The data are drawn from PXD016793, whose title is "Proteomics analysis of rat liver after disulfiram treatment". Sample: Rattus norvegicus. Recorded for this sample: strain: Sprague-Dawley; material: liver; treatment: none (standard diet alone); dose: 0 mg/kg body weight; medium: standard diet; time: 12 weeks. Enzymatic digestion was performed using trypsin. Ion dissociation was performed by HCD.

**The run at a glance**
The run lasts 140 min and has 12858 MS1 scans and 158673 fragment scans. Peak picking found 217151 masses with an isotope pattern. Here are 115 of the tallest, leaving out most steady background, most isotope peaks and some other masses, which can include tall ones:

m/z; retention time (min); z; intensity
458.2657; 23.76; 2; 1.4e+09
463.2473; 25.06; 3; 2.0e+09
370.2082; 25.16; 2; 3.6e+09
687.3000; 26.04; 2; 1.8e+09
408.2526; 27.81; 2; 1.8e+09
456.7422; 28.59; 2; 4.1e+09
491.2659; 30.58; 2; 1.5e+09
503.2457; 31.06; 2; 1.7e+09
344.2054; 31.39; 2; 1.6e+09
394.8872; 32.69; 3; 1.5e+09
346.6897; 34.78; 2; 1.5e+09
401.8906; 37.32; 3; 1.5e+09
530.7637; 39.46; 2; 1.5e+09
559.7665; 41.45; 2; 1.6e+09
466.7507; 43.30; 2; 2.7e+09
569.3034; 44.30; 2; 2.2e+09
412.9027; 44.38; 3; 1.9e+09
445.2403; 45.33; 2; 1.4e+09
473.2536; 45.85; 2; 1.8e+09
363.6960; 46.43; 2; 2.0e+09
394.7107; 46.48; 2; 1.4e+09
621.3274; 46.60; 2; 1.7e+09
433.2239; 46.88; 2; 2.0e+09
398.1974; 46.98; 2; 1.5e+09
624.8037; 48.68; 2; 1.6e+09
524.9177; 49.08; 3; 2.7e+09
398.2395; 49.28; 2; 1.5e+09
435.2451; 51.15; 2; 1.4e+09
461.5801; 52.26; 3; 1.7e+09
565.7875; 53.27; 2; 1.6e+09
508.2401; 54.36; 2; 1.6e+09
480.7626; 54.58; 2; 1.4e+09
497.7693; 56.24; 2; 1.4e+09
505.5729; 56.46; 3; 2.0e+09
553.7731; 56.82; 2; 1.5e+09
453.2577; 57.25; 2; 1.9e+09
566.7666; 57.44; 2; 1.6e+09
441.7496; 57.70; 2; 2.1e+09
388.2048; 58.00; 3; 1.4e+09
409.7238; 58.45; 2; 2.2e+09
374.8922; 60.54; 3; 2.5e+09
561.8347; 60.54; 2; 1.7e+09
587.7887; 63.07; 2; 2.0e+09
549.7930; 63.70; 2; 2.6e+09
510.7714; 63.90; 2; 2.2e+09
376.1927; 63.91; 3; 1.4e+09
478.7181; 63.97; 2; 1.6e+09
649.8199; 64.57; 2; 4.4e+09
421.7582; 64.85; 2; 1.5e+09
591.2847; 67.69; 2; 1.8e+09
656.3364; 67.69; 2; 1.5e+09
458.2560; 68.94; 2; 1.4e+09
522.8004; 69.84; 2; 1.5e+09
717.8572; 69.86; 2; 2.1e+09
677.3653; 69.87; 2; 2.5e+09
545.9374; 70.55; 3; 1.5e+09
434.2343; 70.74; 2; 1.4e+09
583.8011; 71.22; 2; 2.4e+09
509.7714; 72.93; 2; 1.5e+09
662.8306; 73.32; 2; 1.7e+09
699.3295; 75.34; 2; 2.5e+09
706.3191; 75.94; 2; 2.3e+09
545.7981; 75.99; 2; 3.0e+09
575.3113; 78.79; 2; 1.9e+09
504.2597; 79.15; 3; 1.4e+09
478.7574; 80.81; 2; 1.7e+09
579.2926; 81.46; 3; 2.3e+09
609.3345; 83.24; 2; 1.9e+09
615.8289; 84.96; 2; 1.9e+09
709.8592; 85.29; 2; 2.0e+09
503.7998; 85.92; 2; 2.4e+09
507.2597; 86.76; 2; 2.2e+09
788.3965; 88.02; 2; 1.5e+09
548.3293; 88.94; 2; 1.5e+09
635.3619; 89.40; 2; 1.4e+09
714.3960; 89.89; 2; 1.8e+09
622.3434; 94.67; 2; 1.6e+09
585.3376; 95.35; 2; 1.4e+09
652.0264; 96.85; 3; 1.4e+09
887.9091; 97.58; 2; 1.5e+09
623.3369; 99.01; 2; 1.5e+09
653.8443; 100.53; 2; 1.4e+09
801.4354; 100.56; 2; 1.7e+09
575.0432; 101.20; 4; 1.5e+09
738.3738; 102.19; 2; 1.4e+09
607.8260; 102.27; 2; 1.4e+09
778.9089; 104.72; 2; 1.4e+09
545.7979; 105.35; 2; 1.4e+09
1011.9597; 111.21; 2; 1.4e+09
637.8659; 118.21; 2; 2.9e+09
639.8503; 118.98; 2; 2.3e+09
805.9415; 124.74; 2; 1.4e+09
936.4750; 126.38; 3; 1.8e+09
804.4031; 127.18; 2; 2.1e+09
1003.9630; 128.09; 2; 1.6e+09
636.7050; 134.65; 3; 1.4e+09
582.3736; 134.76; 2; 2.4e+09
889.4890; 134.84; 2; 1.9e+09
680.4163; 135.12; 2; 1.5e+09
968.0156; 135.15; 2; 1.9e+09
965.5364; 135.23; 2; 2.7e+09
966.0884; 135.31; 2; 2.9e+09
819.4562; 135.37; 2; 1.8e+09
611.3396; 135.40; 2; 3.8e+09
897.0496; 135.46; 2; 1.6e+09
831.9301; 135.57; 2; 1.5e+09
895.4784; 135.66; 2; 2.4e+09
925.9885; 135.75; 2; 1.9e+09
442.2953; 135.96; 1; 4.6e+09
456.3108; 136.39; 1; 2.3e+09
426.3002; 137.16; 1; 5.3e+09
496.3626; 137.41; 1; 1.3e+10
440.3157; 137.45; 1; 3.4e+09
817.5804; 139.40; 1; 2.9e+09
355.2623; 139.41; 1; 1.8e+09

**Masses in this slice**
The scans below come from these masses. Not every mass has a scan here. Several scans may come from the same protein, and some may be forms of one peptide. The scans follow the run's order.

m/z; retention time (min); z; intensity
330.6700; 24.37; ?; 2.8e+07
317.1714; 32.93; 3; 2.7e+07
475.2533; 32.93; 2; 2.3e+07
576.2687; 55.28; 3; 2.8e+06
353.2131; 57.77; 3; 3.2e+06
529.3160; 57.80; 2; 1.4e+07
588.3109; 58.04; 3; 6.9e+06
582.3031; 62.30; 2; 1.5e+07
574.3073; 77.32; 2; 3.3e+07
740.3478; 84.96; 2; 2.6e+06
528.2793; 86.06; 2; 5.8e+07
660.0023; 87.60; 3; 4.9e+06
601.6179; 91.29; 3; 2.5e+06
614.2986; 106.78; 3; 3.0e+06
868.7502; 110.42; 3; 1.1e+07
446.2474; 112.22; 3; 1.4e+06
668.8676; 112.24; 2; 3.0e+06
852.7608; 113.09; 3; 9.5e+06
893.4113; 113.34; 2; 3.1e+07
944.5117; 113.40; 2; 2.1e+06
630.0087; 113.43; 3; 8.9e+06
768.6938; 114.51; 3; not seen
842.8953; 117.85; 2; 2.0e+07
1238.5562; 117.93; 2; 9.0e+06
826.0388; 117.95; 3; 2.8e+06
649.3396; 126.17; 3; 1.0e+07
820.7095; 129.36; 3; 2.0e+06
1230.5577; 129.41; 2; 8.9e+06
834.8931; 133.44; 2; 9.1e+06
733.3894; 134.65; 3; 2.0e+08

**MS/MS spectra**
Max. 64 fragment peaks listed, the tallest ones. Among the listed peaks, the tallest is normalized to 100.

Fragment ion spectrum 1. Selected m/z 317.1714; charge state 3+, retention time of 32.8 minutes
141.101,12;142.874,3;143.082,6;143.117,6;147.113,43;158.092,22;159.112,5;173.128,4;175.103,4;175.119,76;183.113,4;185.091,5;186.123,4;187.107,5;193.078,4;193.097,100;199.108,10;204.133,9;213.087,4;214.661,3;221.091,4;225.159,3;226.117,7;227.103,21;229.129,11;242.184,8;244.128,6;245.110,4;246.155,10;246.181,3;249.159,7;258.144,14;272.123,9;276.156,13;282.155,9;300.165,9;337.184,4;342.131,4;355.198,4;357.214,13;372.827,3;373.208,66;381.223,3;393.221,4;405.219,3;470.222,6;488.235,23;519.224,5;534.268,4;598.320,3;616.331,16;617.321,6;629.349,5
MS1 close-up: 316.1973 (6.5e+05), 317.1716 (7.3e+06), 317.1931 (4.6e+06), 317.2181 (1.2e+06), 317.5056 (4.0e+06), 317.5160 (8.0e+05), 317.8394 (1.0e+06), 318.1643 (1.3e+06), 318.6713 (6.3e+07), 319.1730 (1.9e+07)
Identified fragments: 147.113: y1; 185.091: internal-DP-CO; 187.107: y3 2+; 193.097: a2; 199.108: internal-PE-CO; 213.087: internal-DP; 221.091: b2; 227.103: internal-PE; 242.184: internal-LK; 244.128: internal-KD; 258.144: y2-H2O; 276.156: y2; 342.131: internal-DPE; 355.198: y3-H2O; 357.214: internal-LKD; 373.208: y3; 470.222: y4-H2O; 488.235: y4; 598.320: y5-H2O; 616.331: y5
Peptide matches: {"GYLKDPEK": "very strong, 99%"}
Source protein: Long-chain-fatty-acid--CoA ligase 5 (Acsl5, O88813)

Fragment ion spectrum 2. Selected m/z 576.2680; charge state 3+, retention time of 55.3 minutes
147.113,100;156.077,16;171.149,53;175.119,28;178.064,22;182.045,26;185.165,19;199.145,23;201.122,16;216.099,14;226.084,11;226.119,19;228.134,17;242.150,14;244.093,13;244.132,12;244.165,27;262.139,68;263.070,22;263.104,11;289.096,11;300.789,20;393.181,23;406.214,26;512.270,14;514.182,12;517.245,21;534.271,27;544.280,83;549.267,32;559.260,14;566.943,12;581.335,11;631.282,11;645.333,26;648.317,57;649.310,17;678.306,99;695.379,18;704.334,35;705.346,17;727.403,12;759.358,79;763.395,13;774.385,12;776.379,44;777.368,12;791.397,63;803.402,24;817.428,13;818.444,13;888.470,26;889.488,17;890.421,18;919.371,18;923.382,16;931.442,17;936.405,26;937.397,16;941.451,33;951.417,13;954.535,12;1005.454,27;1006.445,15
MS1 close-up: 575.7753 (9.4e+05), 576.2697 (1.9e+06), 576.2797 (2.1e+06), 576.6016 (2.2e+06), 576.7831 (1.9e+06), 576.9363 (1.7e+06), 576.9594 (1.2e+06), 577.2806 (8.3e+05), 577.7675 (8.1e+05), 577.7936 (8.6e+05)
Identified fragments: 147.113: y1; 406.214: y3; 517.245: y4-NH3; 534.271: y4; 549.267: b5; 631.282: y5-NH3; 648.317: y5; 678.306: b6; 759.358: y6-NH3; 763.395: a7; 776.379: y6; 791.397: b7; 919.371: y7-NH3; 936.405: y7; 951.417: b8
Peptide matches: {"KGSFEELC[Carbamidomethyl]QNQC[Carbamidomethyl]VK": "very strong, 99%"}
Source protein: Long-chain-fatty-acid--CoA ligase 5 (Acsl5, O88813)

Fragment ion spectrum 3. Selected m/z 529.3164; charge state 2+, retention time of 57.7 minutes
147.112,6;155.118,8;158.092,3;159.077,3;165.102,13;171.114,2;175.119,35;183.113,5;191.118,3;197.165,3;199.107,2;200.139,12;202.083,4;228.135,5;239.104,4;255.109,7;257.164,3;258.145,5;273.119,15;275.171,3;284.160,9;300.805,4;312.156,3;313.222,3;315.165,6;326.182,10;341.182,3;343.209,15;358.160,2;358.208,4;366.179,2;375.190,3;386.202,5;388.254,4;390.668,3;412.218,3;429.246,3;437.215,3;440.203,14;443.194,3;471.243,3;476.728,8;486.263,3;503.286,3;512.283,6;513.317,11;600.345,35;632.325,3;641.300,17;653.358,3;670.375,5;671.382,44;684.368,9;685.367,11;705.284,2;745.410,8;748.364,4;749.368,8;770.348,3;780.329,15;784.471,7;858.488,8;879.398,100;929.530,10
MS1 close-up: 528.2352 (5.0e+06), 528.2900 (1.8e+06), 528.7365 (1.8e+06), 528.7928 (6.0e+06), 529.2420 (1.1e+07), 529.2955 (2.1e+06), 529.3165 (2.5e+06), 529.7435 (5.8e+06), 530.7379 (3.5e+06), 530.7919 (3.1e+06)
Identified fragments: 147.112: y1; 183.113: b2-NH3; 200.139: b2; 258.145: y2-NH3; 275.171: y2; 313.222: b3; 388.254: y3; 503.286: y4; 632.325: y5; 653.358: b6-NH3; 670.375: b6; 745.410: y6; 858.488: y7; 929.530: y8
Peptide matches: {"KAILEDLQK": "strong, 90%"}
Source protein: Long-chain-fatty-acid--CoA ligase 5 (Acsl5, O88813)
Probable co-eluting peptide: ASNLASGIPAR, charge 2, m/z 528.79; its peaks: 159.077: b2; 175.119: y1; 273.119: b3; 343.209: y3; 386.202: b4; 513.317: y5; 600.345: y6; 671.382: y7; 784.471: y8

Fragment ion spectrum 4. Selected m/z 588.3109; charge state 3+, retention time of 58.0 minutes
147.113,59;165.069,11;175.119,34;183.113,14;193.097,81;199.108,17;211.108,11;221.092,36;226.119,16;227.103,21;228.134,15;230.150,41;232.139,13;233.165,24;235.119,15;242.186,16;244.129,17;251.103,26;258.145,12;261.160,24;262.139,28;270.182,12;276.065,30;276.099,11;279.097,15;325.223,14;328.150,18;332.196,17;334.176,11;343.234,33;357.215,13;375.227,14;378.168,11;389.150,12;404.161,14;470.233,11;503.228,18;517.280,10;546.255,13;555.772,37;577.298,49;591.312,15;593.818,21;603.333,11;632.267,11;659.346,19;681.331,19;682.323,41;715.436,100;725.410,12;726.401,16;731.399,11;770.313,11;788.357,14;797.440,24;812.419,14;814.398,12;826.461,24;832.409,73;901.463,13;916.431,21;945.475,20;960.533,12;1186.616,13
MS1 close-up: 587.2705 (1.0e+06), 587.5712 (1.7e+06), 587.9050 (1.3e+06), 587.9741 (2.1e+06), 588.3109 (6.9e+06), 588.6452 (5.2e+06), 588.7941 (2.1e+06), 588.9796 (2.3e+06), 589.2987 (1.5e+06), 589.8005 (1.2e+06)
Relative to scan 1, this peptide measures about 813.42 Da heavier. Recurring here: scan 1's b2 and y1. Shifted by that mass, divided by the ion's charge: scan 1's y3 2+ to 593.818 (y10 2+ here).
Identified fragments: 147.113: y1; 193.097: a2; 221.092: b2; 244.129: y2-H2O; 262.139: y2; 334.176: b3; 357.215: y3-H2O; 375.227: y3; 577.298: b5; 593.818: y10 2+; 603.333: y5; 731.399: y6; 960.533: y8
Peptide matches: {"GYLKDPEKTQEVLDK": "very strong, 99%"}
Source protein: Long-chain-fatty-acid--CoA ligase 5 (Acsl5, O88813)

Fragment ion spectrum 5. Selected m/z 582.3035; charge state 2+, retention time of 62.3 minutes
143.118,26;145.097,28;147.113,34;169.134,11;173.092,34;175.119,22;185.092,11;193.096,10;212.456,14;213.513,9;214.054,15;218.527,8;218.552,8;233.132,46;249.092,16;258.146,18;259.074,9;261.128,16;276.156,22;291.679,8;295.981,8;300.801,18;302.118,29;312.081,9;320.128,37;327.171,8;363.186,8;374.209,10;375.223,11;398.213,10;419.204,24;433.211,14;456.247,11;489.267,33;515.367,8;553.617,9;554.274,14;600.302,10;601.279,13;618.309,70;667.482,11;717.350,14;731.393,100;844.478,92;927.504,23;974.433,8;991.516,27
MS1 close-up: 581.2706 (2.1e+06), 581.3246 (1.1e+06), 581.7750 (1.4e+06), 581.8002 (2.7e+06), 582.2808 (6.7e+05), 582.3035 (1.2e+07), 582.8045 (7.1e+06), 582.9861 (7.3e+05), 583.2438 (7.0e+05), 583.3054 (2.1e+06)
Identified fragments: 145.097: a2; 147.113: y1; 173.092: b2; 233.132: internal-M[Oxidation]L-CO; 249.092: internal-TM[Oxidation]; 258.146: y2-H2O; 261.128: internal-M[Oxidation]L; 276.156: y2; 302.118: b3-H2O; 320.128: b3; 374.209: internal-M[Oxidation]LI; 375.223: y3; 433.211: b4; 456.247: internal-IENV; 489.267: y4; 600.302: y5-H2O; 601.279: y5-NH3; 618.309: y5; 731.393: y6; 844.478: y7; 991.516: y8
Peptide matches: {"ATM[Oxidation]LIENVEK": "very strong, 99%"}
Source protein: Long-chain-fatty-acid--CoA ligase 5 (Acsl5, O88813)

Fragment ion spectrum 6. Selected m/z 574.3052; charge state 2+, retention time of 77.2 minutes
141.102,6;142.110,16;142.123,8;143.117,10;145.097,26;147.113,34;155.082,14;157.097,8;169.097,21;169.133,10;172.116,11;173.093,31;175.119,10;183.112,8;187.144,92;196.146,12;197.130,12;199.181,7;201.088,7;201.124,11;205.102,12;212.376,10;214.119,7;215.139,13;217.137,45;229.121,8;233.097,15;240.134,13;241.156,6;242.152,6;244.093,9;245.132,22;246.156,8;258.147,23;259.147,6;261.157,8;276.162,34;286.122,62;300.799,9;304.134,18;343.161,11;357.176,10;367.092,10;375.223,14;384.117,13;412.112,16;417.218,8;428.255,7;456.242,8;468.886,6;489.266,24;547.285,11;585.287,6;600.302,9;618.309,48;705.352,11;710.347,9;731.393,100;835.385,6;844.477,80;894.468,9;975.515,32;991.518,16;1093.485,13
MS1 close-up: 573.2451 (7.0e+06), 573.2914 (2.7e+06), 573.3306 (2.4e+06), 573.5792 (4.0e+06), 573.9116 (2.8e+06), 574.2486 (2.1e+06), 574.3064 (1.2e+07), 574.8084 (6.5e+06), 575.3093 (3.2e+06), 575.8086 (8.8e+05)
Against scan 5, the neutral mass is about 16.00 Da lighter. The peaks in common include that scan's b2, y1, y3, y4, y5, y6 and y7. Shifted by that mass: that scan's b3 to 304.134, b4 to 417.218, y8 to 975.515.
Identified fragments: 145.097: a2; 147.113: y1; 155.082: b2-H2O; 173.093: b2; 205.102: internal-TM-CO; 214.119: internal-NV; 217.137: internal-ML-CO; 233.097: internal-TM; 244.093: internal-EN; 245.132: internal-ML; 258.147: y2-H2O; 286.122: b3-H2O; 304.134: b3; 343.161: internal-ENV; 357.176: internal-IEN; 375.223: y3; 417.218: b4; 456.242: internal-IENV; 489.266: y4; 600.302: y5-H2O; 618.309: y5; 731.393: y6; 844.477: y7; 975.515: y8
Peptide matches: {"ATMLIENVEK": "very strong, 99%"}
Source protein: Long-chain-fatty-acid--CoA ligase 5 (Acsl5, O88813)

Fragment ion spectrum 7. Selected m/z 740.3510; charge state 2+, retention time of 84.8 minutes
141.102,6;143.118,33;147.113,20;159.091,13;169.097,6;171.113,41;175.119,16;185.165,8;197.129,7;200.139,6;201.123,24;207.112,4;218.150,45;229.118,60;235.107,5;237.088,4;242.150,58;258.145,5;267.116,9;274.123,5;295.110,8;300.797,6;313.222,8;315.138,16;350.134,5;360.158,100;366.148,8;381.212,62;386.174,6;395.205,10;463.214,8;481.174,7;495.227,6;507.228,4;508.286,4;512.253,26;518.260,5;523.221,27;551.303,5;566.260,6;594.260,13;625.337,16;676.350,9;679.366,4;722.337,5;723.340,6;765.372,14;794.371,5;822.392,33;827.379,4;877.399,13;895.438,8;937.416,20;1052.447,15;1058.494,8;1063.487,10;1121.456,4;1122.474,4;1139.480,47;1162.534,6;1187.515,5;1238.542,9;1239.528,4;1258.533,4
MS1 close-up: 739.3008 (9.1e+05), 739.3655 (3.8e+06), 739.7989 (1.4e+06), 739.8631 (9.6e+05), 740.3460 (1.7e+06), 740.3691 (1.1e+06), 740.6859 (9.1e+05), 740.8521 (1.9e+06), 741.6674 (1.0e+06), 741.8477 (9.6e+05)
Identified fragments: 143.118: a2; 171.113: b2; 175.119: y1; 242.150: b3; 258.145: internal-AVS; 395.205: y3; 508.286: y4; 765.372: y6; 794.371: b9-H2O; 822.392: y7; 937.416: y8; 1052.447: y9; 1139.480: y10; 1238.542: y11
Peptide matches: {"GLAVSDN[Deamidated]GPC[Carbamidomethyl]LGYR": "very strong, 99%"}
Source protein: Long-chain-fatty-acid--CoA ligase 5 (Acsl5, O88813)

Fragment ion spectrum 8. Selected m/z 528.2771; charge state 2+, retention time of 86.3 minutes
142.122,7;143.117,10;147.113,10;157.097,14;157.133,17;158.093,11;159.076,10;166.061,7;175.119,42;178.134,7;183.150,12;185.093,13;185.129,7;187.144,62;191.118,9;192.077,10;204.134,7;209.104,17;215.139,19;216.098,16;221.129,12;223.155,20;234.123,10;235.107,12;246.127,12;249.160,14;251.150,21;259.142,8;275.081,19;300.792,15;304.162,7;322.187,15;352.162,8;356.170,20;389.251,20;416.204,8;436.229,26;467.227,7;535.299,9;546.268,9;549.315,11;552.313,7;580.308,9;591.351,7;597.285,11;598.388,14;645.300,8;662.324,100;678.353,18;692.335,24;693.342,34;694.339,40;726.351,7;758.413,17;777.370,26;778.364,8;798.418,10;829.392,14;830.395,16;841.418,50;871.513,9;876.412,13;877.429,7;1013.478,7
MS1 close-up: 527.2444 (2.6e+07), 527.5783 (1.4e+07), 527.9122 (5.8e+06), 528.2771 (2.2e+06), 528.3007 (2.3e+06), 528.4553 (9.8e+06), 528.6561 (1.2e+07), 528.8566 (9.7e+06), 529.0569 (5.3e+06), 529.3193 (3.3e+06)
Identified fragments: 158.093: y1-NH3; 175.119: y1; 187.144: a2; 215.139: b2; 549.315: y4; 678.353: y5; 841.418: y6
Peptide matches: {"TLYEVFQR": "moderate, 65%"}
Source protein: Long-chain-fatty-acid--CoA ligase 5 (Acsl5, O88813), if the peptide is right

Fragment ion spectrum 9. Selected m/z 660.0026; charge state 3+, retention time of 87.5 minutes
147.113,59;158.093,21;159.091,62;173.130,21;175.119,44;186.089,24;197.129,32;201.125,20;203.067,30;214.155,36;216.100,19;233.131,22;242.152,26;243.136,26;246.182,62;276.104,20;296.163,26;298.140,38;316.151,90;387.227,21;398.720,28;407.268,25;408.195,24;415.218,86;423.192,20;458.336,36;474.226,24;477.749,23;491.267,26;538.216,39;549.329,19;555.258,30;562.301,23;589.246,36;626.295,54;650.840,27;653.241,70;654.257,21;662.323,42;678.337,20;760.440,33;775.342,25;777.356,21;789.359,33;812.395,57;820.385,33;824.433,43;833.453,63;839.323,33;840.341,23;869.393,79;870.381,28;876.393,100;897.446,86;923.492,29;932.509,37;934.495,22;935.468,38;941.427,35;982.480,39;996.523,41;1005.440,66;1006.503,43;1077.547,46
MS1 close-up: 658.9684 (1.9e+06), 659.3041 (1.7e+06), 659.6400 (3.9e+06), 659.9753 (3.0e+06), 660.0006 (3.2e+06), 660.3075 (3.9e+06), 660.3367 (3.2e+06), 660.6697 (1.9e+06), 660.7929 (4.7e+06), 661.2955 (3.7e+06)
Identified fragments: 147.113: y1; 276.104: b3; 407.268: y3; 549.329: y5; 777.356: b15-H2O 2+; 833.453: y8-CH4SO; 869.393: b8; 897.446: y8; 982.480: b9; 996.523: y9
Peptide matches: {"GAM[Oxidation]LTHQNIVSNM[Oxidation]AAFLK": "strong, 90%"}
Source protein: Long-chain-fatty-acid--CoA ligase 5 (Acsl5, O88813)

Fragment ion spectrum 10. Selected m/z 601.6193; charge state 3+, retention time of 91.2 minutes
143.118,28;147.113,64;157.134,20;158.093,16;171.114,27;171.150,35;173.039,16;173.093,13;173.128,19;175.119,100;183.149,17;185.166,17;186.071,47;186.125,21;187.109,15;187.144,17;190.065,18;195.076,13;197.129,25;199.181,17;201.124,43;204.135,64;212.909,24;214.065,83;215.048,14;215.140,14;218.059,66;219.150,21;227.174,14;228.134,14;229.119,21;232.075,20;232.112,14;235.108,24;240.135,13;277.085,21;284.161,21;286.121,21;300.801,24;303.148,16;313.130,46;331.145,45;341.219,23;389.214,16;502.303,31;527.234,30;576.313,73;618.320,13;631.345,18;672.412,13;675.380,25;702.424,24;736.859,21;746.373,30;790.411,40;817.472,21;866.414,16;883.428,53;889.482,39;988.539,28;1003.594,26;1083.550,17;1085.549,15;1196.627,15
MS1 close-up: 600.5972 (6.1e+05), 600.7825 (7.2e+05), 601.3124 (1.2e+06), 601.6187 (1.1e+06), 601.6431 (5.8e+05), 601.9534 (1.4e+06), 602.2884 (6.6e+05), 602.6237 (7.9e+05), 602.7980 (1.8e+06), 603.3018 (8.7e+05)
Identified fragments: 147.113: y1; 186.125: y2-H2O; 187.109: y2-NH3; 190.065: a2; 204.135: y2; 218.059: b2; 303.148: a3; 313.130: b3-H2O; 331.145: b3; 631.345: y6; 736.859: y13 2+; 746.373: y7; 866.414: y8-NH3; 883.428: y8; 1083.550: y10; 1196.627: y11
Peptide matches: {"C[Carbamidomethyl]GIEM[Oxidation]LSLHDAENLGK": "very strong, 99%"}
Source protein: Long-chain-fatty-acid--CoA ligase 5 (Acsl5, O88813)

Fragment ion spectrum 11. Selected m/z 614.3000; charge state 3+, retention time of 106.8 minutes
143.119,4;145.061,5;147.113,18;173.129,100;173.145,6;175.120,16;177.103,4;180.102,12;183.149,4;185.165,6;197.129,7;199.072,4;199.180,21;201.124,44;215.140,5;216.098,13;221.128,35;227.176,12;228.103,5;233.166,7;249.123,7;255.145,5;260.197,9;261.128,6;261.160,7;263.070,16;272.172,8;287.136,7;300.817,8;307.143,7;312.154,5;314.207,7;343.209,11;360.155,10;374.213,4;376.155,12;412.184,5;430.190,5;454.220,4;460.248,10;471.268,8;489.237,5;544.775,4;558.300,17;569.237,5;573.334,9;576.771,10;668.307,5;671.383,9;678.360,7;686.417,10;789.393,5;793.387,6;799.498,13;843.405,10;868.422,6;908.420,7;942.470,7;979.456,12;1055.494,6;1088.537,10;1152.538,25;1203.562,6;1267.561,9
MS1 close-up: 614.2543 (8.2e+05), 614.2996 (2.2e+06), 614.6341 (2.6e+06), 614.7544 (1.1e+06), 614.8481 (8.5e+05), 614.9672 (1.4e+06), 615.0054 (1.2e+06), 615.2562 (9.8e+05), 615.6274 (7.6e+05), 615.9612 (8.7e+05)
Identified fragments: 173.129: a2; 175.120: y1; 201.124: b2; 314.207: b3; 360.155: internal-DPF; 374.213: internal-ILM[Oxidation]; 376.155: internal-LM[Oxidation]D; 489.237: internal-ILM[Oxidation]D; 544.775: y9-CH4SO 2+; 576.771: y9 2+; 678.360: y5; 793.387: y6; 908.420: y7; 1055.494: y8; 1088.537: y9-CH4SO; 1152.538: y9; 1203.562: y10-CH4SO; 1267.561: y10
Peptide matches: {"TVILM[Oxidation]DPFDDDLM[Oxidation]KR": "very strong, 99%"}
Source protein: Long-chain-fatty-acid--CoA ligase 5 (Acsl5, O88813)
Probable co-eluting peptide: SGAAVC[Carbamidomethyl]EFFLK, charge 2, m/z 614.81; its peaks: 145.061: b2; 147.113: y1; 216.098: b3; 260.197: y2; 287.136: b4; 843.405: y6; 942.470: y7

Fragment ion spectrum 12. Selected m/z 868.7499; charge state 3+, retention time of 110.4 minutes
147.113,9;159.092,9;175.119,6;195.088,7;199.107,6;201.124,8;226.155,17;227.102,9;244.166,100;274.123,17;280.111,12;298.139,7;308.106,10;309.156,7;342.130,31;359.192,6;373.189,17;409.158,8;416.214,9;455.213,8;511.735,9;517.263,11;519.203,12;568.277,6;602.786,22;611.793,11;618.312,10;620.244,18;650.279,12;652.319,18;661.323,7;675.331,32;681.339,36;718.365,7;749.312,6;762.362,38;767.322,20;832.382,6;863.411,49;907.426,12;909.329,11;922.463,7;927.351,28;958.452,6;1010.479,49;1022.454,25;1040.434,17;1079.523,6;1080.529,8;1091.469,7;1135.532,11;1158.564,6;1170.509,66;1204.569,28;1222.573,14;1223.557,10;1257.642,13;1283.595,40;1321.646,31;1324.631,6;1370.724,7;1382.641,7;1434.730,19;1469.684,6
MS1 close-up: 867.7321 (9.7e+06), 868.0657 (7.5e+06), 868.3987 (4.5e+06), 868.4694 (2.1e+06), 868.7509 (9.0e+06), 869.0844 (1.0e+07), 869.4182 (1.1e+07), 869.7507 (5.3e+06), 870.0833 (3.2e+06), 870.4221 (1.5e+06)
Identified fragments: 147.113: y1; 199.107: internal-PE-CO; 201.124: internal-LS; 226.155: b2; 227.102: internal-PE; 244.166: y2; 274.123: internal-IC[Carbamidomethyl]; 280.111: internal-C[Carbamidomethyl]F-CO; 308.106: internal-C[Carbamidomethyl]F; 309.156: internal-PPN; 342.130: internal-PED; 359.192: y3; 373.189: b3; 416.214: y4; 455.213: internal-PEDL; 511.735: b9 2+; 517.263: y5; 568.277: b10 2+; 602.786: b11-H2O 2+; 611.793: b11 2+; 618.312: y6; 650.279: internal-PPNPED; 652.319: b12-H2O 2+; 661.323: b12 2+; 675.331: y7; 681.339: b6; 762.362: y8; 863.411: y9; 907.426: b8; 1010.479: y10; 1022.454: b9; 1170.509: y11; 1204.569: b11-H2O; 1222.573: b11; 1257.642: b12-CH4SO; 1283.595: y12; 1321.646: b12; 1370.724: b13-CH4SO; 1434.730: b13; 1469.684: y14
Peptide matches: {"KPM[Oxidation]PPNPEDLSVIC[Carbamidomethyl]FTSGTTGDPK": "very strong, 99%"}
Source protein: Long-chain-fatty-acid--CoA ligase 5 (Acsl5, O88813)

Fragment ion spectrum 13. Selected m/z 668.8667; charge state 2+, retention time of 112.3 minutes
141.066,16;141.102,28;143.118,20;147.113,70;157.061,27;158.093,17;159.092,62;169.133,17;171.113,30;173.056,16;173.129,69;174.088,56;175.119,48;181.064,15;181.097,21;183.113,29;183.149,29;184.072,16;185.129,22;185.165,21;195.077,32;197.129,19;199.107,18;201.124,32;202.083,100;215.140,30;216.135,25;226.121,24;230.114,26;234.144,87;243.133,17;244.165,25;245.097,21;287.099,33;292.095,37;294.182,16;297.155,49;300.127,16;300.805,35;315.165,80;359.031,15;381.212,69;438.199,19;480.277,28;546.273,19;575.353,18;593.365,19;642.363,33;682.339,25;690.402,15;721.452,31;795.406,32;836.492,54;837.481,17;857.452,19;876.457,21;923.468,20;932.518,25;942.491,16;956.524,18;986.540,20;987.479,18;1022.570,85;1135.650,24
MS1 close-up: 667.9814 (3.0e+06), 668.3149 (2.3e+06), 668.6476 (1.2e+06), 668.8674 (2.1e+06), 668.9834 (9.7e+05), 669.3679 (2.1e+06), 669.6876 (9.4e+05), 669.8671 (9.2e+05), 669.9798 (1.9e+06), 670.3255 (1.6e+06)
Identified fragments: 147.113: y1; 159.092: immonium W; 173.129: internal-SL-CO; 174.088: a2; 183.113: internal-SL-H2O; 184.072: b2-H2O; 201.124: internal-SL; 202.083: b2; 216.135: y2-H2O; 234.144: y2; 297.155: b3-H2O; 315.165: b3; 381.212: y3; 480.277: y4; 575.353: y5-H2O; 593.365: y5; 721.452: y6; 836.492: y7; 857.452: b7; 956.524: b8; 1022.570: y8; 1135.650: y9
Peptide matches: {"NSLWDKLVFSK": "very strong, 99%"}
Source protein: Long-chain-fatty-acid--CoA ligase 5 (Acsl5, O88813)

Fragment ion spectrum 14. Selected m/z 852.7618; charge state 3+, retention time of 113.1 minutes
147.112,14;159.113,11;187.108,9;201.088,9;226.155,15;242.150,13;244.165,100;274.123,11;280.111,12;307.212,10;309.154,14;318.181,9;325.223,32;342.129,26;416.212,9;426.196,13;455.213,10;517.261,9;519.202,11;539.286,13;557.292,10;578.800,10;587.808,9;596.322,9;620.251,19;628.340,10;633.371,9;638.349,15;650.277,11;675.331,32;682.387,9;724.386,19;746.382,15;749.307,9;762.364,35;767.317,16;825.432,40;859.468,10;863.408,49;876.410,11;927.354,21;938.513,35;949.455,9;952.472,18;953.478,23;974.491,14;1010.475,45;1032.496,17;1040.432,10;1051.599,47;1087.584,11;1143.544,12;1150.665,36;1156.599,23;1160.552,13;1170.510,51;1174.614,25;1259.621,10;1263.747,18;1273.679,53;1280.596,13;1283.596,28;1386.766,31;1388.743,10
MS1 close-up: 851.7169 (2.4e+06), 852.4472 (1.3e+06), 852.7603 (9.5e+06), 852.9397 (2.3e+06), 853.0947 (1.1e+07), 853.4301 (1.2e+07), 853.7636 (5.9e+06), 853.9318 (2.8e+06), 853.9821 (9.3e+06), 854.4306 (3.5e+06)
Identified fragments: 147.112: y1; 159.113: internal-SV-CO; 187.108: internal-SV; 226.155: b2; 244.165: y2; 274.123: internal-IC[Carbamidomethyl]; 307.212: b3-H2O; 309.154: internal-PPN; 325.223: b3; 342.129: internal-PED; 416.212: y4; 455.213: internal-PEDL; 517.261: y5; 578.800: b11-H2O 2+; 587.808: b11 2+; 628.340: b12-H2O 2+; 633.371: b6; 650.277: internal-PPNPED; 675.331: y7; 762.364: y8; 859.468: b8; 863.408: y9; 974.491: b9; 1010.475: y10; 1087.584: b10; 1156.599: b11-H2O; 1170.510: y11; 1174.614: b11; 1273.679: b12; 1283.596: y12; 1386.766: b13
Peptide matches: {"KPVPPNPEDLSVIC[Carbamidomethyl]FTSGTTGDPK": "very strong, 99%"}
Source protein: a variant or close relative of Long-chain-fatty-acid--CoA ligase 5 (Acsl5, O88813)

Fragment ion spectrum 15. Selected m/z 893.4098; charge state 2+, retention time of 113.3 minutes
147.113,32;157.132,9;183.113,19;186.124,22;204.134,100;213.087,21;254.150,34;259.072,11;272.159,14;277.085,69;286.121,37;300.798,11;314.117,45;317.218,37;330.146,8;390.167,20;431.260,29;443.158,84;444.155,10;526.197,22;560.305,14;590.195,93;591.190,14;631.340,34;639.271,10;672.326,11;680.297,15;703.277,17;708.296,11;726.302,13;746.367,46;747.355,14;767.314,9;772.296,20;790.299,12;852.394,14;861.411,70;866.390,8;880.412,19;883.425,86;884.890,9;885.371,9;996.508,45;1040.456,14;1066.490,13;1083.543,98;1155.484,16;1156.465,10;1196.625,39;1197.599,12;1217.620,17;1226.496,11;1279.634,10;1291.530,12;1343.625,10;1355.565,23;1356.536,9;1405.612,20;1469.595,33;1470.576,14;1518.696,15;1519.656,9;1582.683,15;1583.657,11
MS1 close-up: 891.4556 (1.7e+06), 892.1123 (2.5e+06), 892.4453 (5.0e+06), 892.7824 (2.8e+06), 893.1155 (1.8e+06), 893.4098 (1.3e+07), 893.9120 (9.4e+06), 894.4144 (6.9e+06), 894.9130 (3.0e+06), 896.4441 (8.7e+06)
Against scan 10, this peptide measures about 17.03 Da lighter. Shared peaks include scan 10's y1, y2, y6, y7, y8, y10 and y11. Shifted by that mass: scan 10's b3 to 314.117.
Identified fragments: 147.113: y1; 186.124: y2-H2O; 204.134: y2; 259.072: internal-EM[Oxidation]-H2O; 277.085: internal-EM[Oxidation]; 286.121: a3; 314.117: b3; 317.218: y3; 390.167: internal-IEM[Oxidation]; 431.260: y4; 443.158: b4; 526.197: b5-CH4SO; 560.305: y5; 590.195: b5; 631.340: y6; 703.277: b6; 726.302: b13-H2O 2+; 746.367: y7; 772.296: b7-H2O; 861.411: p-CH4SO 2+; 883.425: y8; 884.890: p-NH3 2+; 996.508: y9; 1040.456: b9; 1083.543: y10; 1155.484: b10; 1196.625: y11; 1355.565: b12; 1405.612: b13-CH4SO; 1469.595: b13; 1518.696: b14-CH4SO; 1582.683: b14
Peptide matches: {"C[Pyro-carbamidomethyl]GIEM[Oxidation]LSLHDAENLGK": "moderate, 70%"}
Source protein: Long-chain-fatty-acid--CoA ligase 5 (Acsl5, O88813), if the peptide is right

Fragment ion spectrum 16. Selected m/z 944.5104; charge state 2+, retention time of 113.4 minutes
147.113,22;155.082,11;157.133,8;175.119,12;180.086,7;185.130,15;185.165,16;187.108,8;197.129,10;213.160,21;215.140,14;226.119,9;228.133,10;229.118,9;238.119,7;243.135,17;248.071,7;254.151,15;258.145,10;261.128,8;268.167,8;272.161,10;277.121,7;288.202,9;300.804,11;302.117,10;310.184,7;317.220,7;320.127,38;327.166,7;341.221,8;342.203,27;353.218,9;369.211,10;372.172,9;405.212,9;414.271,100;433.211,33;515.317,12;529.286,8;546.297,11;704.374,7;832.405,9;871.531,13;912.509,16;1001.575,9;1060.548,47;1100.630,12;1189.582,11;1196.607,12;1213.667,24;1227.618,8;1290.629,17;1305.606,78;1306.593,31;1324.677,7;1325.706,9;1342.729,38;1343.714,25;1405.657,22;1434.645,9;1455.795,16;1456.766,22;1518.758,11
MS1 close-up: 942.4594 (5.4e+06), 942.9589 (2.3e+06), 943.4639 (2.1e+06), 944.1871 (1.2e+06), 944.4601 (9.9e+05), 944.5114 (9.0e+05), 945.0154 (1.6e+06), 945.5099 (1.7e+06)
Relative to scan 5, the neutral mass is about 724.41 Da heavier. Recurring here: that scan's b3, b4 and y1. Moved by the same mass: scan 5's y4 to 1213.667 (y11 here), y5 to 1342.729 (y12 here), y6 to 1455.795 (y13 here).
Identified fragments: 147.113: y1; 155.082: b2-H2O; 268.167: internal-PGL; 302.117: b3-H2O; 317.220: y3; 320.127: b3; 369.211: b4-CH4SO; 414.271: y4; 433.211: b4; 515.317: y5; 546.297: b5; 871.531: y8; 912.509: p-CH4SO 2+; 1213.667: y11; 1325.706: y12-NH3; 1342.729: y12; 1455.795: y13
Peptide matches: {"ATM[Oxidation]LIENVEKDLTPGLK": "very strong, 99%"}
Source protein: Long-chain-fatty-acid--CoA ligase 5 (Acsl5, O88813)

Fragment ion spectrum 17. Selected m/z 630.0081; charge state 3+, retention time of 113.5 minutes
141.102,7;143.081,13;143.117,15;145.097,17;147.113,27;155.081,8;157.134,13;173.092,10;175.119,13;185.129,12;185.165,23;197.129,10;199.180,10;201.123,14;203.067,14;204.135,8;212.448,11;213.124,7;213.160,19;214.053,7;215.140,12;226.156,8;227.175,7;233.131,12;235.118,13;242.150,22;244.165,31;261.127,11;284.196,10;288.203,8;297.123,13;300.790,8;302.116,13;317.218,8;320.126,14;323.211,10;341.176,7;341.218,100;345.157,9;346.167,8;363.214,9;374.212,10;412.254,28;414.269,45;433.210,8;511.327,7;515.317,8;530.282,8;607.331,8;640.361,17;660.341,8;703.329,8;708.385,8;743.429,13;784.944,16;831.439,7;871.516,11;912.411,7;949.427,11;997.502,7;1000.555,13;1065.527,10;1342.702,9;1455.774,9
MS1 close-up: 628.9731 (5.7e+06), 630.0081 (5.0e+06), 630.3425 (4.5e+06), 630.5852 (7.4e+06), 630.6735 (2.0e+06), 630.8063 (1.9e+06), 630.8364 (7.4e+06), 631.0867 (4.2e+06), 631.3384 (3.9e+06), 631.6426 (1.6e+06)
The same neutral mass as scan 16, at another charge and at about the same time. The peaks in common include that scan's b3, b4, y1, y3, y4, y5, y8 and y12.
Identified fragments: 145.097: a2; 147.113: y1; 155.081: b2-H2O; 173.092: b2; 302.116: b3-H2O; 317.218: y3; 320.126: b3; 363.214: y7-H2O 2+; 374.212: internal-M[Oxidation]LI; 414.269: y4; 433.210: b4; 515.317: y5; 607.331: y11 2+; 743.429: y7; 784.944: y14 2+; 871.516: y8; 1000.555: y9; 1342.702: y12
Peptide matches: {"ATM[Oxidation]LIENVEKDLTPGLK": "very strong, 99%"}
Source protein: Long-chain-fatty-acid--CoA ligase 5 (Acsl5, O88813)

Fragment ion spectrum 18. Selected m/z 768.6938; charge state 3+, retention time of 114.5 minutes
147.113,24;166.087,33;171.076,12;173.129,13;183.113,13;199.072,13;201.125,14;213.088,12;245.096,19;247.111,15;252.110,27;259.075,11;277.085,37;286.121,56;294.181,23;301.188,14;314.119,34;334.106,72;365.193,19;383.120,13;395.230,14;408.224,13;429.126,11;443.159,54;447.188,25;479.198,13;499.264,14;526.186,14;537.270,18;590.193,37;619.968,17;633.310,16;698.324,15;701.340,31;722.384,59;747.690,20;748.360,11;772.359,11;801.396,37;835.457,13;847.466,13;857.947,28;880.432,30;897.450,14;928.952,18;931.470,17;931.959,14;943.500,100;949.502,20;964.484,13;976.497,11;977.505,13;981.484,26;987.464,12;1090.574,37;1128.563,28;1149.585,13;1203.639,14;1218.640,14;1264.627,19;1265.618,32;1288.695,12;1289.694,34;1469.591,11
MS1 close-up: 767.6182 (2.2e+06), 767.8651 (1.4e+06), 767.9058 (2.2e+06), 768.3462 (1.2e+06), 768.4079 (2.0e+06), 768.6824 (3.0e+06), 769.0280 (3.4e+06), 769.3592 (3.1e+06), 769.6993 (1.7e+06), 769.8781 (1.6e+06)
Identified fragments: 147.113: y1; 286.121: a3; 294.181: y2; 314.119: b3; 408.224: y3; 443.159: b4; 447.188: internal-GIEM[Oxidation]; 537.270: y4; 590.193: b5; 701.340: y12 2+; 722.384: y6; 801.396: y14 2+; 835.457: y7; 857.947: y15 2+; 931.470: y16 2+; 949.502: y8; 987.464: y17-NH3 2+; 1149.585: y10; 1264.627: y11; 1469.591: b13
Peptide matches: {"C[Pyro-carbamidomethyl]GIEM[Oxidation]LSLHDAENLGKENFK": "moderate, 70%"}
Source protein: Long-chain-fatty-acid--CoA ligase 5 (Acsl5, O88813), if the peptide is right

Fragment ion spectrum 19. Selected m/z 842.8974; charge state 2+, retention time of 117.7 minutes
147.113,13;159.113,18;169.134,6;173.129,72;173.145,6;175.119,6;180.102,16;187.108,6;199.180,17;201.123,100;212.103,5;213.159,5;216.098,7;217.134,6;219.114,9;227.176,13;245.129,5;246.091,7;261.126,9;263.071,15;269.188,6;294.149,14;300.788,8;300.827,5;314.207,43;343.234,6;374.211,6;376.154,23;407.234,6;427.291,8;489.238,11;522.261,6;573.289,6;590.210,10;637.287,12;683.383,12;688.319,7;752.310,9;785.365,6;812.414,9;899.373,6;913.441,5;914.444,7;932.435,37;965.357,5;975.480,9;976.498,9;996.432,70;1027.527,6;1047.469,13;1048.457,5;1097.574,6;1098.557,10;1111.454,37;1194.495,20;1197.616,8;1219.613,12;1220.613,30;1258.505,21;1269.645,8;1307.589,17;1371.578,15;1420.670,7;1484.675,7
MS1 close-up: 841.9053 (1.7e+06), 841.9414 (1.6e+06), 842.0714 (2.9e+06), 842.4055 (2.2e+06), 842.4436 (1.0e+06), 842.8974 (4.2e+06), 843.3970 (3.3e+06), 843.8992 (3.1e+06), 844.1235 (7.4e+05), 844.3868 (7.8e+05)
Against scan 11, this peptide measures about 156.10 Da lighter. Shared peaks include scan 11's b2 and b3. Shifted by that mass: scan 11's y5 to 522.261 (y4 here), y6 to 637.287 (y5 here), y7 to 752.310 (y6 here), y9 to 996.432 (y8 here), y10 to 1111.454 (y9 here).
Identified fragments: 147.113: y1; 173.129: a2; 199.180: internal-IL-CO; 201.123: b2; 213.159: internal-VI; 217.134: internal-PF-CO; 227.176: internal-IL; 245.129: internal-PF; 261.126: internal-LM[Oxidation]; 263.071: internal-M[Oxidation]D; 294.149: y2; 314.207: b3; 343.234: y3-CH4SO; 374.211: internal-ILM[Oxidation]; 376.154: internal-LM[Oxidation]D; 407.234: y3; 427.291: b4; 489.238: internal-ILM[Oxidation]D; 522.261: y4; 573.289: y5-CH4SO; 590.210: internal-PFDDD; 637.287: y5; 688.319: y6-CH4SO; 752.310: y6; 899.373: y7; 932.435: y8-CH4SO; 996.432: y8; 1047.469: y9-CH4SO; 1111.454: y9; 1194.495: y10-CH4SO; 1258.505: y10; 1307.589: y11-CH4SO; 1371.578: y11; 1420.670: y12-CH4SO; 1484.675: y12
Peptide matches: {"TVILM[Oxidation]DPFDDDLM[Oxidation]K": "very strong, 99%"}
Source protein: Long-chain-fatty-acid--CoA ligase 5 (Acsl5, O88813)

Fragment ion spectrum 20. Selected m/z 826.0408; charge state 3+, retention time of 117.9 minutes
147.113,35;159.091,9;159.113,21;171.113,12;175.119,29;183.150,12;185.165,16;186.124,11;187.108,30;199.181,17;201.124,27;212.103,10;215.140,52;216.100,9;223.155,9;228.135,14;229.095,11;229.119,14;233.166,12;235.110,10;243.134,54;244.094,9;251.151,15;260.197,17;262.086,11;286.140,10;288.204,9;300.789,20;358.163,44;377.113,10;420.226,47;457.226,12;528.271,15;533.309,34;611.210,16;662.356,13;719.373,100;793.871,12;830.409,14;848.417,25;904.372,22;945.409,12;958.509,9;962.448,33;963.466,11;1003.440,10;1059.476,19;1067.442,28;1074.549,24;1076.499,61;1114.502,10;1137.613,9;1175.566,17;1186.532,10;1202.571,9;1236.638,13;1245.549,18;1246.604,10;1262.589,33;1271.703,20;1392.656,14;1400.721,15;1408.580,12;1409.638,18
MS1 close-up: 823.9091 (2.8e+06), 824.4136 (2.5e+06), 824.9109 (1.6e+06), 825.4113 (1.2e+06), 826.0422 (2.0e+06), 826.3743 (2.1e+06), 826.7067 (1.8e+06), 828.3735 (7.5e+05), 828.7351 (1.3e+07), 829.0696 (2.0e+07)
Identified fragments: 147.113: y1; 159.113: internal-SV-CO; 171.113: internal-VA; 187.108: internal-SV; 215.140: a2; 229.095: internal-NN; 243.134: b2; 244.094: internal-NE; 260.197: y2; 262.086: internal-M[Oxidation]N; 286.140: internal-DVA; 358.163: b3; 377.113: internal-DM[Oxidation]N; 420.226: y3; 457.226: b4; 528.271: b5; 533.309: y4; 662.356: y5; 719.373: y6; 830.409: y7-H2O; 848.417: y7; 904.372: b8; 962.448: y8; 1003.440: b9-CH4SO; 1059.476: y9-NH3; 1067.442: b9; 1076.499: y9; 1175.566: y10; 1262.589: y11; 1392.656: y12-NH3
Peptide matches: {"LEDVADM[Oxidation]NYFSVNNEGEIC[Carbamidomethyl]IK": "very strong, 99%"}
Source protein: Long-chain-fatty-acid--CoA ligase 5 (Acsl5, O88813)

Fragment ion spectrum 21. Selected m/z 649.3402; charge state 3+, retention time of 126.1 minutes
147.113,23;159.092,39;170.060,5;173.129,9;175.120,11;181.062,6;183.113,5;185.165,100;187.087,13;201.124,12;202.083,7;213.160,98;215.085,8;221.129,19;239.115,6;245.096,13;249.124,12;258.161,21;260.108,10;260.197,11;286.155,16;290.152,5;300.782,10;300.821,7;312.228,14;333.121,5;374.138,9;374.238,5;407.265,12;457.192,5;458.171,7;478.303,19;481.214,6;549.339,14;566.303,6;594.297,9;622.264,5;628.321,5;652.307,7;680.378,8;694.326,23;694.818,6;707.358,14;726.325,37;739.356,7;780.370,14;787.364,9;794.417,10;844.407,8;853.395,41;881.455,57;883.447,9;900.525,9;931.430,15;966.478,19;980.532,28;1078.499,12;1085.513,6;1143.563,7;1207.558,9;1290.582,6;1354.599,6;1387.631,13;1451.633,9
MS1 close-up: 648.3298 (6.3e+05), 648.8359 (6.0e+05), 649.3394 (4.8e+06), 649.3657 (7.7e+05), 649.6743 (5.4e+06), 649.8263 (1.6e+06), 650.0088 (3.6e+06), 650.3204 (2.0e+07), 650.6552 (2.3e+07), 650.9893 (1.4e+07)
Compared with scan 9, this peptide measures about 31.99 Da lighter. Recurring here: that scan's y1, y3 and y5.
Identified fragments: 147.113: y1; 260.108: b3; 260.197: y2; 290.152: internal-AAF; 333.121: internal-SNM; 407.265: y3; 478.303: y4; 481.214: internal-THQN; 549.339: y5; 680.378: y6; 739.356: b7; 794.417: y7; 853.395: b8; 881.455: y8; 966.478: b9; 980.532: y9
Peptide matches: {"GAMLTHQNIVSNMAAFLK": "very strong, 99%"}
Source protein: Long-chain-fatty-acid--CoA ligase 5 (Acsl5, O88813)
Probable co-eluting peptide: VLVWPM[Oxidation]EYSHWMNIK, charge 3, m/z 650.32; its peaks: 213.160: b2; 312.228: b3; 374.238: y3; 1207.558: y9; 1354.599: y10

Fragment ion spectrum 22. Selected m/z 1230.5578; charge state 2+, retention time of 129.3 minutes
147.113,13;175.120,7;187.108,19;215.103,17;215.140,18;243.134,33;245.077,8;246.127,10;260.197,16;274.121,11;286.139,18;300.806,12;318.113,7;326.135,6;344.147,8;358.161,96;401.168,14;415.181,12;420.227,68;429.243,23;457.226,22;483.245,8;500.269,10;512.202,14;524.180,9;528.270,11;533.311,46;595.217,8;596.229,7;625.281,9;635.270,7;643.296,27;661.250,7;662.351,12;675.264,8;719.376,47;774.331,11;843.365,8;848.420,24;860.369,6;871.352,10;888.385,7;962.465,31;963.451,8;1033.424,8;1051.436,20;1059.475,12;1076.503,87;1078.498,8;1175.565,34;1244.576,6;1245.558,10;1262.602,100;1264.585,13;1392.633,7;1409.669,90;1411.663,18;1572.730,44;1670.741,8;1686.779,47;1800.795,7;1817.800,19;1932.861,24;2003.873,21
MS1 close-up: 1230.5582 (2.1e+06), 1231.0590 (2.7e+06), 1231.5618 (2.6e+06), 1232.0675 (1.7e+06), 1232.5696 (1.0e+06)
Relative to scan 20, the neutral mass is about 16.00 Da lighter. Shared peaks include scan 20's y4, y5, y6, y7, y8, y9, y10 and y11. Shifted by that mass: that scan's b8 to 888.385, b9 to 1051.436.
Identified fragments: 147.113: y1; 187.108: internal-SV; 215.103: internal-DV; 215.140: a2; 243.134: b2; 245.077: internal-ED; 246.127: internal-IC[Carbamidomethyl]-CO; 260.197: y2; 274.121: internal-IC[Carbamidomethyl]; 286.139: internal-DVA; 318.113: internal-ADM; 326.135: internal-EDV-H2O; 344.147: internal-EDV; 358.161: b3; 401.168: internal-DVAD; 415.181: internal-EDVA; 420.227: y3; 457.226: b4; 500.269: a5; 524.180: internal-DMNY; 528.270: b5; 533.311: y4; 625.281: b6-H2O; 643.296: b6; 662.351: y5; 719.376: y6; 774.331: b7; 848.420: y7; 871.352: b8-NH3; 888.385: b8; 962.465: y8; 1033.424: b9-H2O; 1051.436: b9; 1059.475: y9-NH3; 1076.503: y9; 1175.565: y10; 1244.576: y11-H2O; 1245.558: y11-NH3; 1262.602: y11; 1392.633: y12-NH3; 1409.669: y12; 1572.730: y13; 1686.779: y14; 1800.795: y15-NH3; 1817.800: y15; 1932.861: y16; 2003.873: y17
Peptide matches: {"LEDVADMNYFSVNNEGEIC[Carbamidomethyl]IK": "very strong, 99%"}
Source protein: Long-chain-fatty-acid--CoA ligase 5 (Acsl5, O88813)

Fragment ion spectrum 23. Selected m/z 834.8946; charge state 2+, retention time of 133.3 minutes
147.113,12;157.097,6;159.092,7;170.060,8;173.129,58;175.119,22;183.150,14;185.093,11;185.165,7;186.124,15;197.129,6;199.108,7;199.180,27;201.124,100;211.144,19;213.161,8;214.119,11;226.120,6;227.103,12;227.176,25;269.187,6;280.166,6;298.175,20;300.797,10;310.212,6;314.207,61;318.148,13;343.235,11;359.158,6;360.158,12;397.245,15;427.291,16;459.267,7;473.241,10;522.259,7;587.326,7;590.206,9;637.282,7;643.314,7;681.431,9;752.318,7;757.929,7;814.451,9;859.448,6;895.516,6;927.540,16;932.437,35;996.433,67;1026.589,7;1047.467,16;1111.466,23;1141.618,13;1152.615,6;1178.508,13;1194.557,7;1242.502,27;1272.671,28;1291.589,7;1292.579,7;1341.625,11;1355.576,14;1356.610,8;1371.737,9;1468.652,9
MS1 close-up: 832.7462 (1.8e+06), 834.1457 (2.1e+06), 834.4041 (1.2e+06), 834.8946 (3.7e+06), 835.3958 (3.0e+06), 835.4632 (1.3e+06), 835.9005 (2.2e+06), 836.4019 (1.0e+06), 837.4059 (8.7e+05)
Compared with scan 19, the neutral mass is about 16.01 Da lighter. The peaks in common include scan 19's b3, b4, y1, y4, y5, y6, y8 and y9. Shifted by that mass: scan 19's y10 to 1242.502, y11 to 1355.576.
Identified fragments: 147.113: y1; 173.129: a2; 185.165: internal-VI-CO; 199.180: internal-IL-CO; 201.124: b2; 213.161: internal-VI; 227.176: internal-IL; 314.207: b3; 343.235: y3-CH4SO; 360.158: internal-LMD; 427.291: b4; 473.241: internal-ILMD; 522.259: y4; 590.206: internal-PFDDD; 637.282: y5; 752.318: y6; 932.437: y8-CH4SO; 996.433: y8; 1047.467: y9-CH4SO; 1111.466: y9; 1178.508: y10-CH4SO; 1242.502: y10; 1291.589: y11-CH4SO; 1355.576: y11
Peptide matches: {"TVILMDPFDDDLM[Oxidation]K": "very strong, 99%"}
Source protein: Long-chain-fatty-acid--CoA ligase 5 (Acsl5, O88813)
Probable co-eluting peptide: SPLVMDVLNIQGVQR, charge 2, m/z 834.96; its peaks: 175.119: y1; 185.093: b2; 298.175: b3; 397.245: b4; 459.267: y4; 587.326: y5; 643.314: b6; 814.451: y7; 927.540: y8; 1272.671: y11; 1371.737: y12

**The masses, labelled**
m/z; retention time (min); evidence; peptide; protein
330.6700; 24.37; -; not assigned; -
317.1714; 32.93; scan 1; GYLKDPEK; Acsl5
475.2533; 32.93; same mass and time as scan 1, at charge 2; GYLKDPEK; Acsl5
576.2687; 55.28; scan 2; KGSFEELC[Carbamidomethyl]QNQC[Carbamidomethyl]VK; Acsl5
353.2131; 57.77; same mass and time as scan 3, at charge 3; KAILEDLQK; Acsl5
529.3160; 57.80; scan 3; KAILEDLQK; Acsl5
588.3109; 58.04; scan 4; GYLKDPEKTQEVLDK; Acsl5
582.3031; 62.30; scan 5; ATM[Oxidation]LIENVEK; Acsl5
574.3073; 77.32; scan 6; ATMLIENVEK; Acsl5
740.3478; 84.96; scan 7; GLAVSDN[Deamidated]GPC[Carbamidomethyl]LGYR; Acsl5
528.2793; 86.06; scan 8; TLYEVFQR (uncertain); Acsl5, if the peptide is right
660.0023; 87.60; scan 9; GAM[Oxidation]LTHQNIVSNM[Oxidation]AAFLK; Acsl5
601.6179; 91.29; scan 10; C[Carbamidomethyl]GIEM[Oxidation]LSLHDAENLGK; Acsl5
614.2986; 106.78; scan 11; TVILM[Oxidation]DPFDDDLM[Oxidation]KR; Acsl5
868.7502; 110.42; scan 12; KPM[Oxidation]PPNPEDLSVIC[Carbamidomethyl]FTSGTTGDPK; Acsl5
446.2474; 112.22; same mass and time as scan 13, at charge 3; NSLWDKLVFSK; Acsl5
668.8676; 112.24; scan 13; NSLWDKLVFSK; Acsl5
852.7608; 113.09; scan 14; KPVPPNPEDLSVIC[Carbamidomethyl]FTSGTTGDPK; a variant or close relative of Acsl5
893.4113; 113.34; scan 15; C[Pyro-carbamidomethyl]GIEM[Oxidation]LSLHDAENLGK (uncertain); Acsl5, if the peptide is right
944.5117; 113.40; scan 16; ATM[Oxidation]LIENVEKDLTPGLK; Acsl5
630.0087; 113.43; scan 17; ATM[Oxidation]LIENVEKDLTPGLK; Acsl5
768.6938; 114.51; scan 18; C[Pyro-carbamidomethyl]GIEM[Oxidation]LSLHDAENLGKENFK (uncertain); Acsl5, if the peptide is right
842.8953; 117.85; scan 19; TVILM[Oxidation]DPFDDDLM[Oxidation]K; Acsl5
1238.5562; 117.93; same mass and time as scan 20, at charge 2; LEDVADM[Oxidation]NYFSVNNEGEIC[Carbamidomethyl]IK; Acsl5
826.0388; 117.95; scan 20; LEDVADM[Oxidation]NYFSVNNEGEIC[Carbamidomethyl]IK; Acsl5
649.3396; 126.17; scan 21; GAMLTHQNIVSNMAAFLK; Acsl5
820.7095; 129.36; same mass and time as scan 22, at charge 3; LEDVADMNYFSVNNEGEIC[Carbamidomethyl]IK; Acsl5
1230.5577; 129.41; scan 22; LEDVADMNYFSVNNEGEIC[Carbamidomethyl]IK; Acsl5
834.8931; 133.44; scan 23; TVILMDPFDDDLM[Oxidation]K; Acsl5
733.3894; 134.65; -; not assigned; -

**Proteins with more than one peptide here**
- Scans 1, 2, 3, 4, 5, 6, 7, 9, 10, 11, 12, 13, 14, 16, 17, 19, 20, 21, 22 and 23: 15 peptides of Long-chain-fatty-acid--CoA ligase 5 (Acsl5, O88813) or of its close relatives. Scans 8, 15 and 18 may belong here too.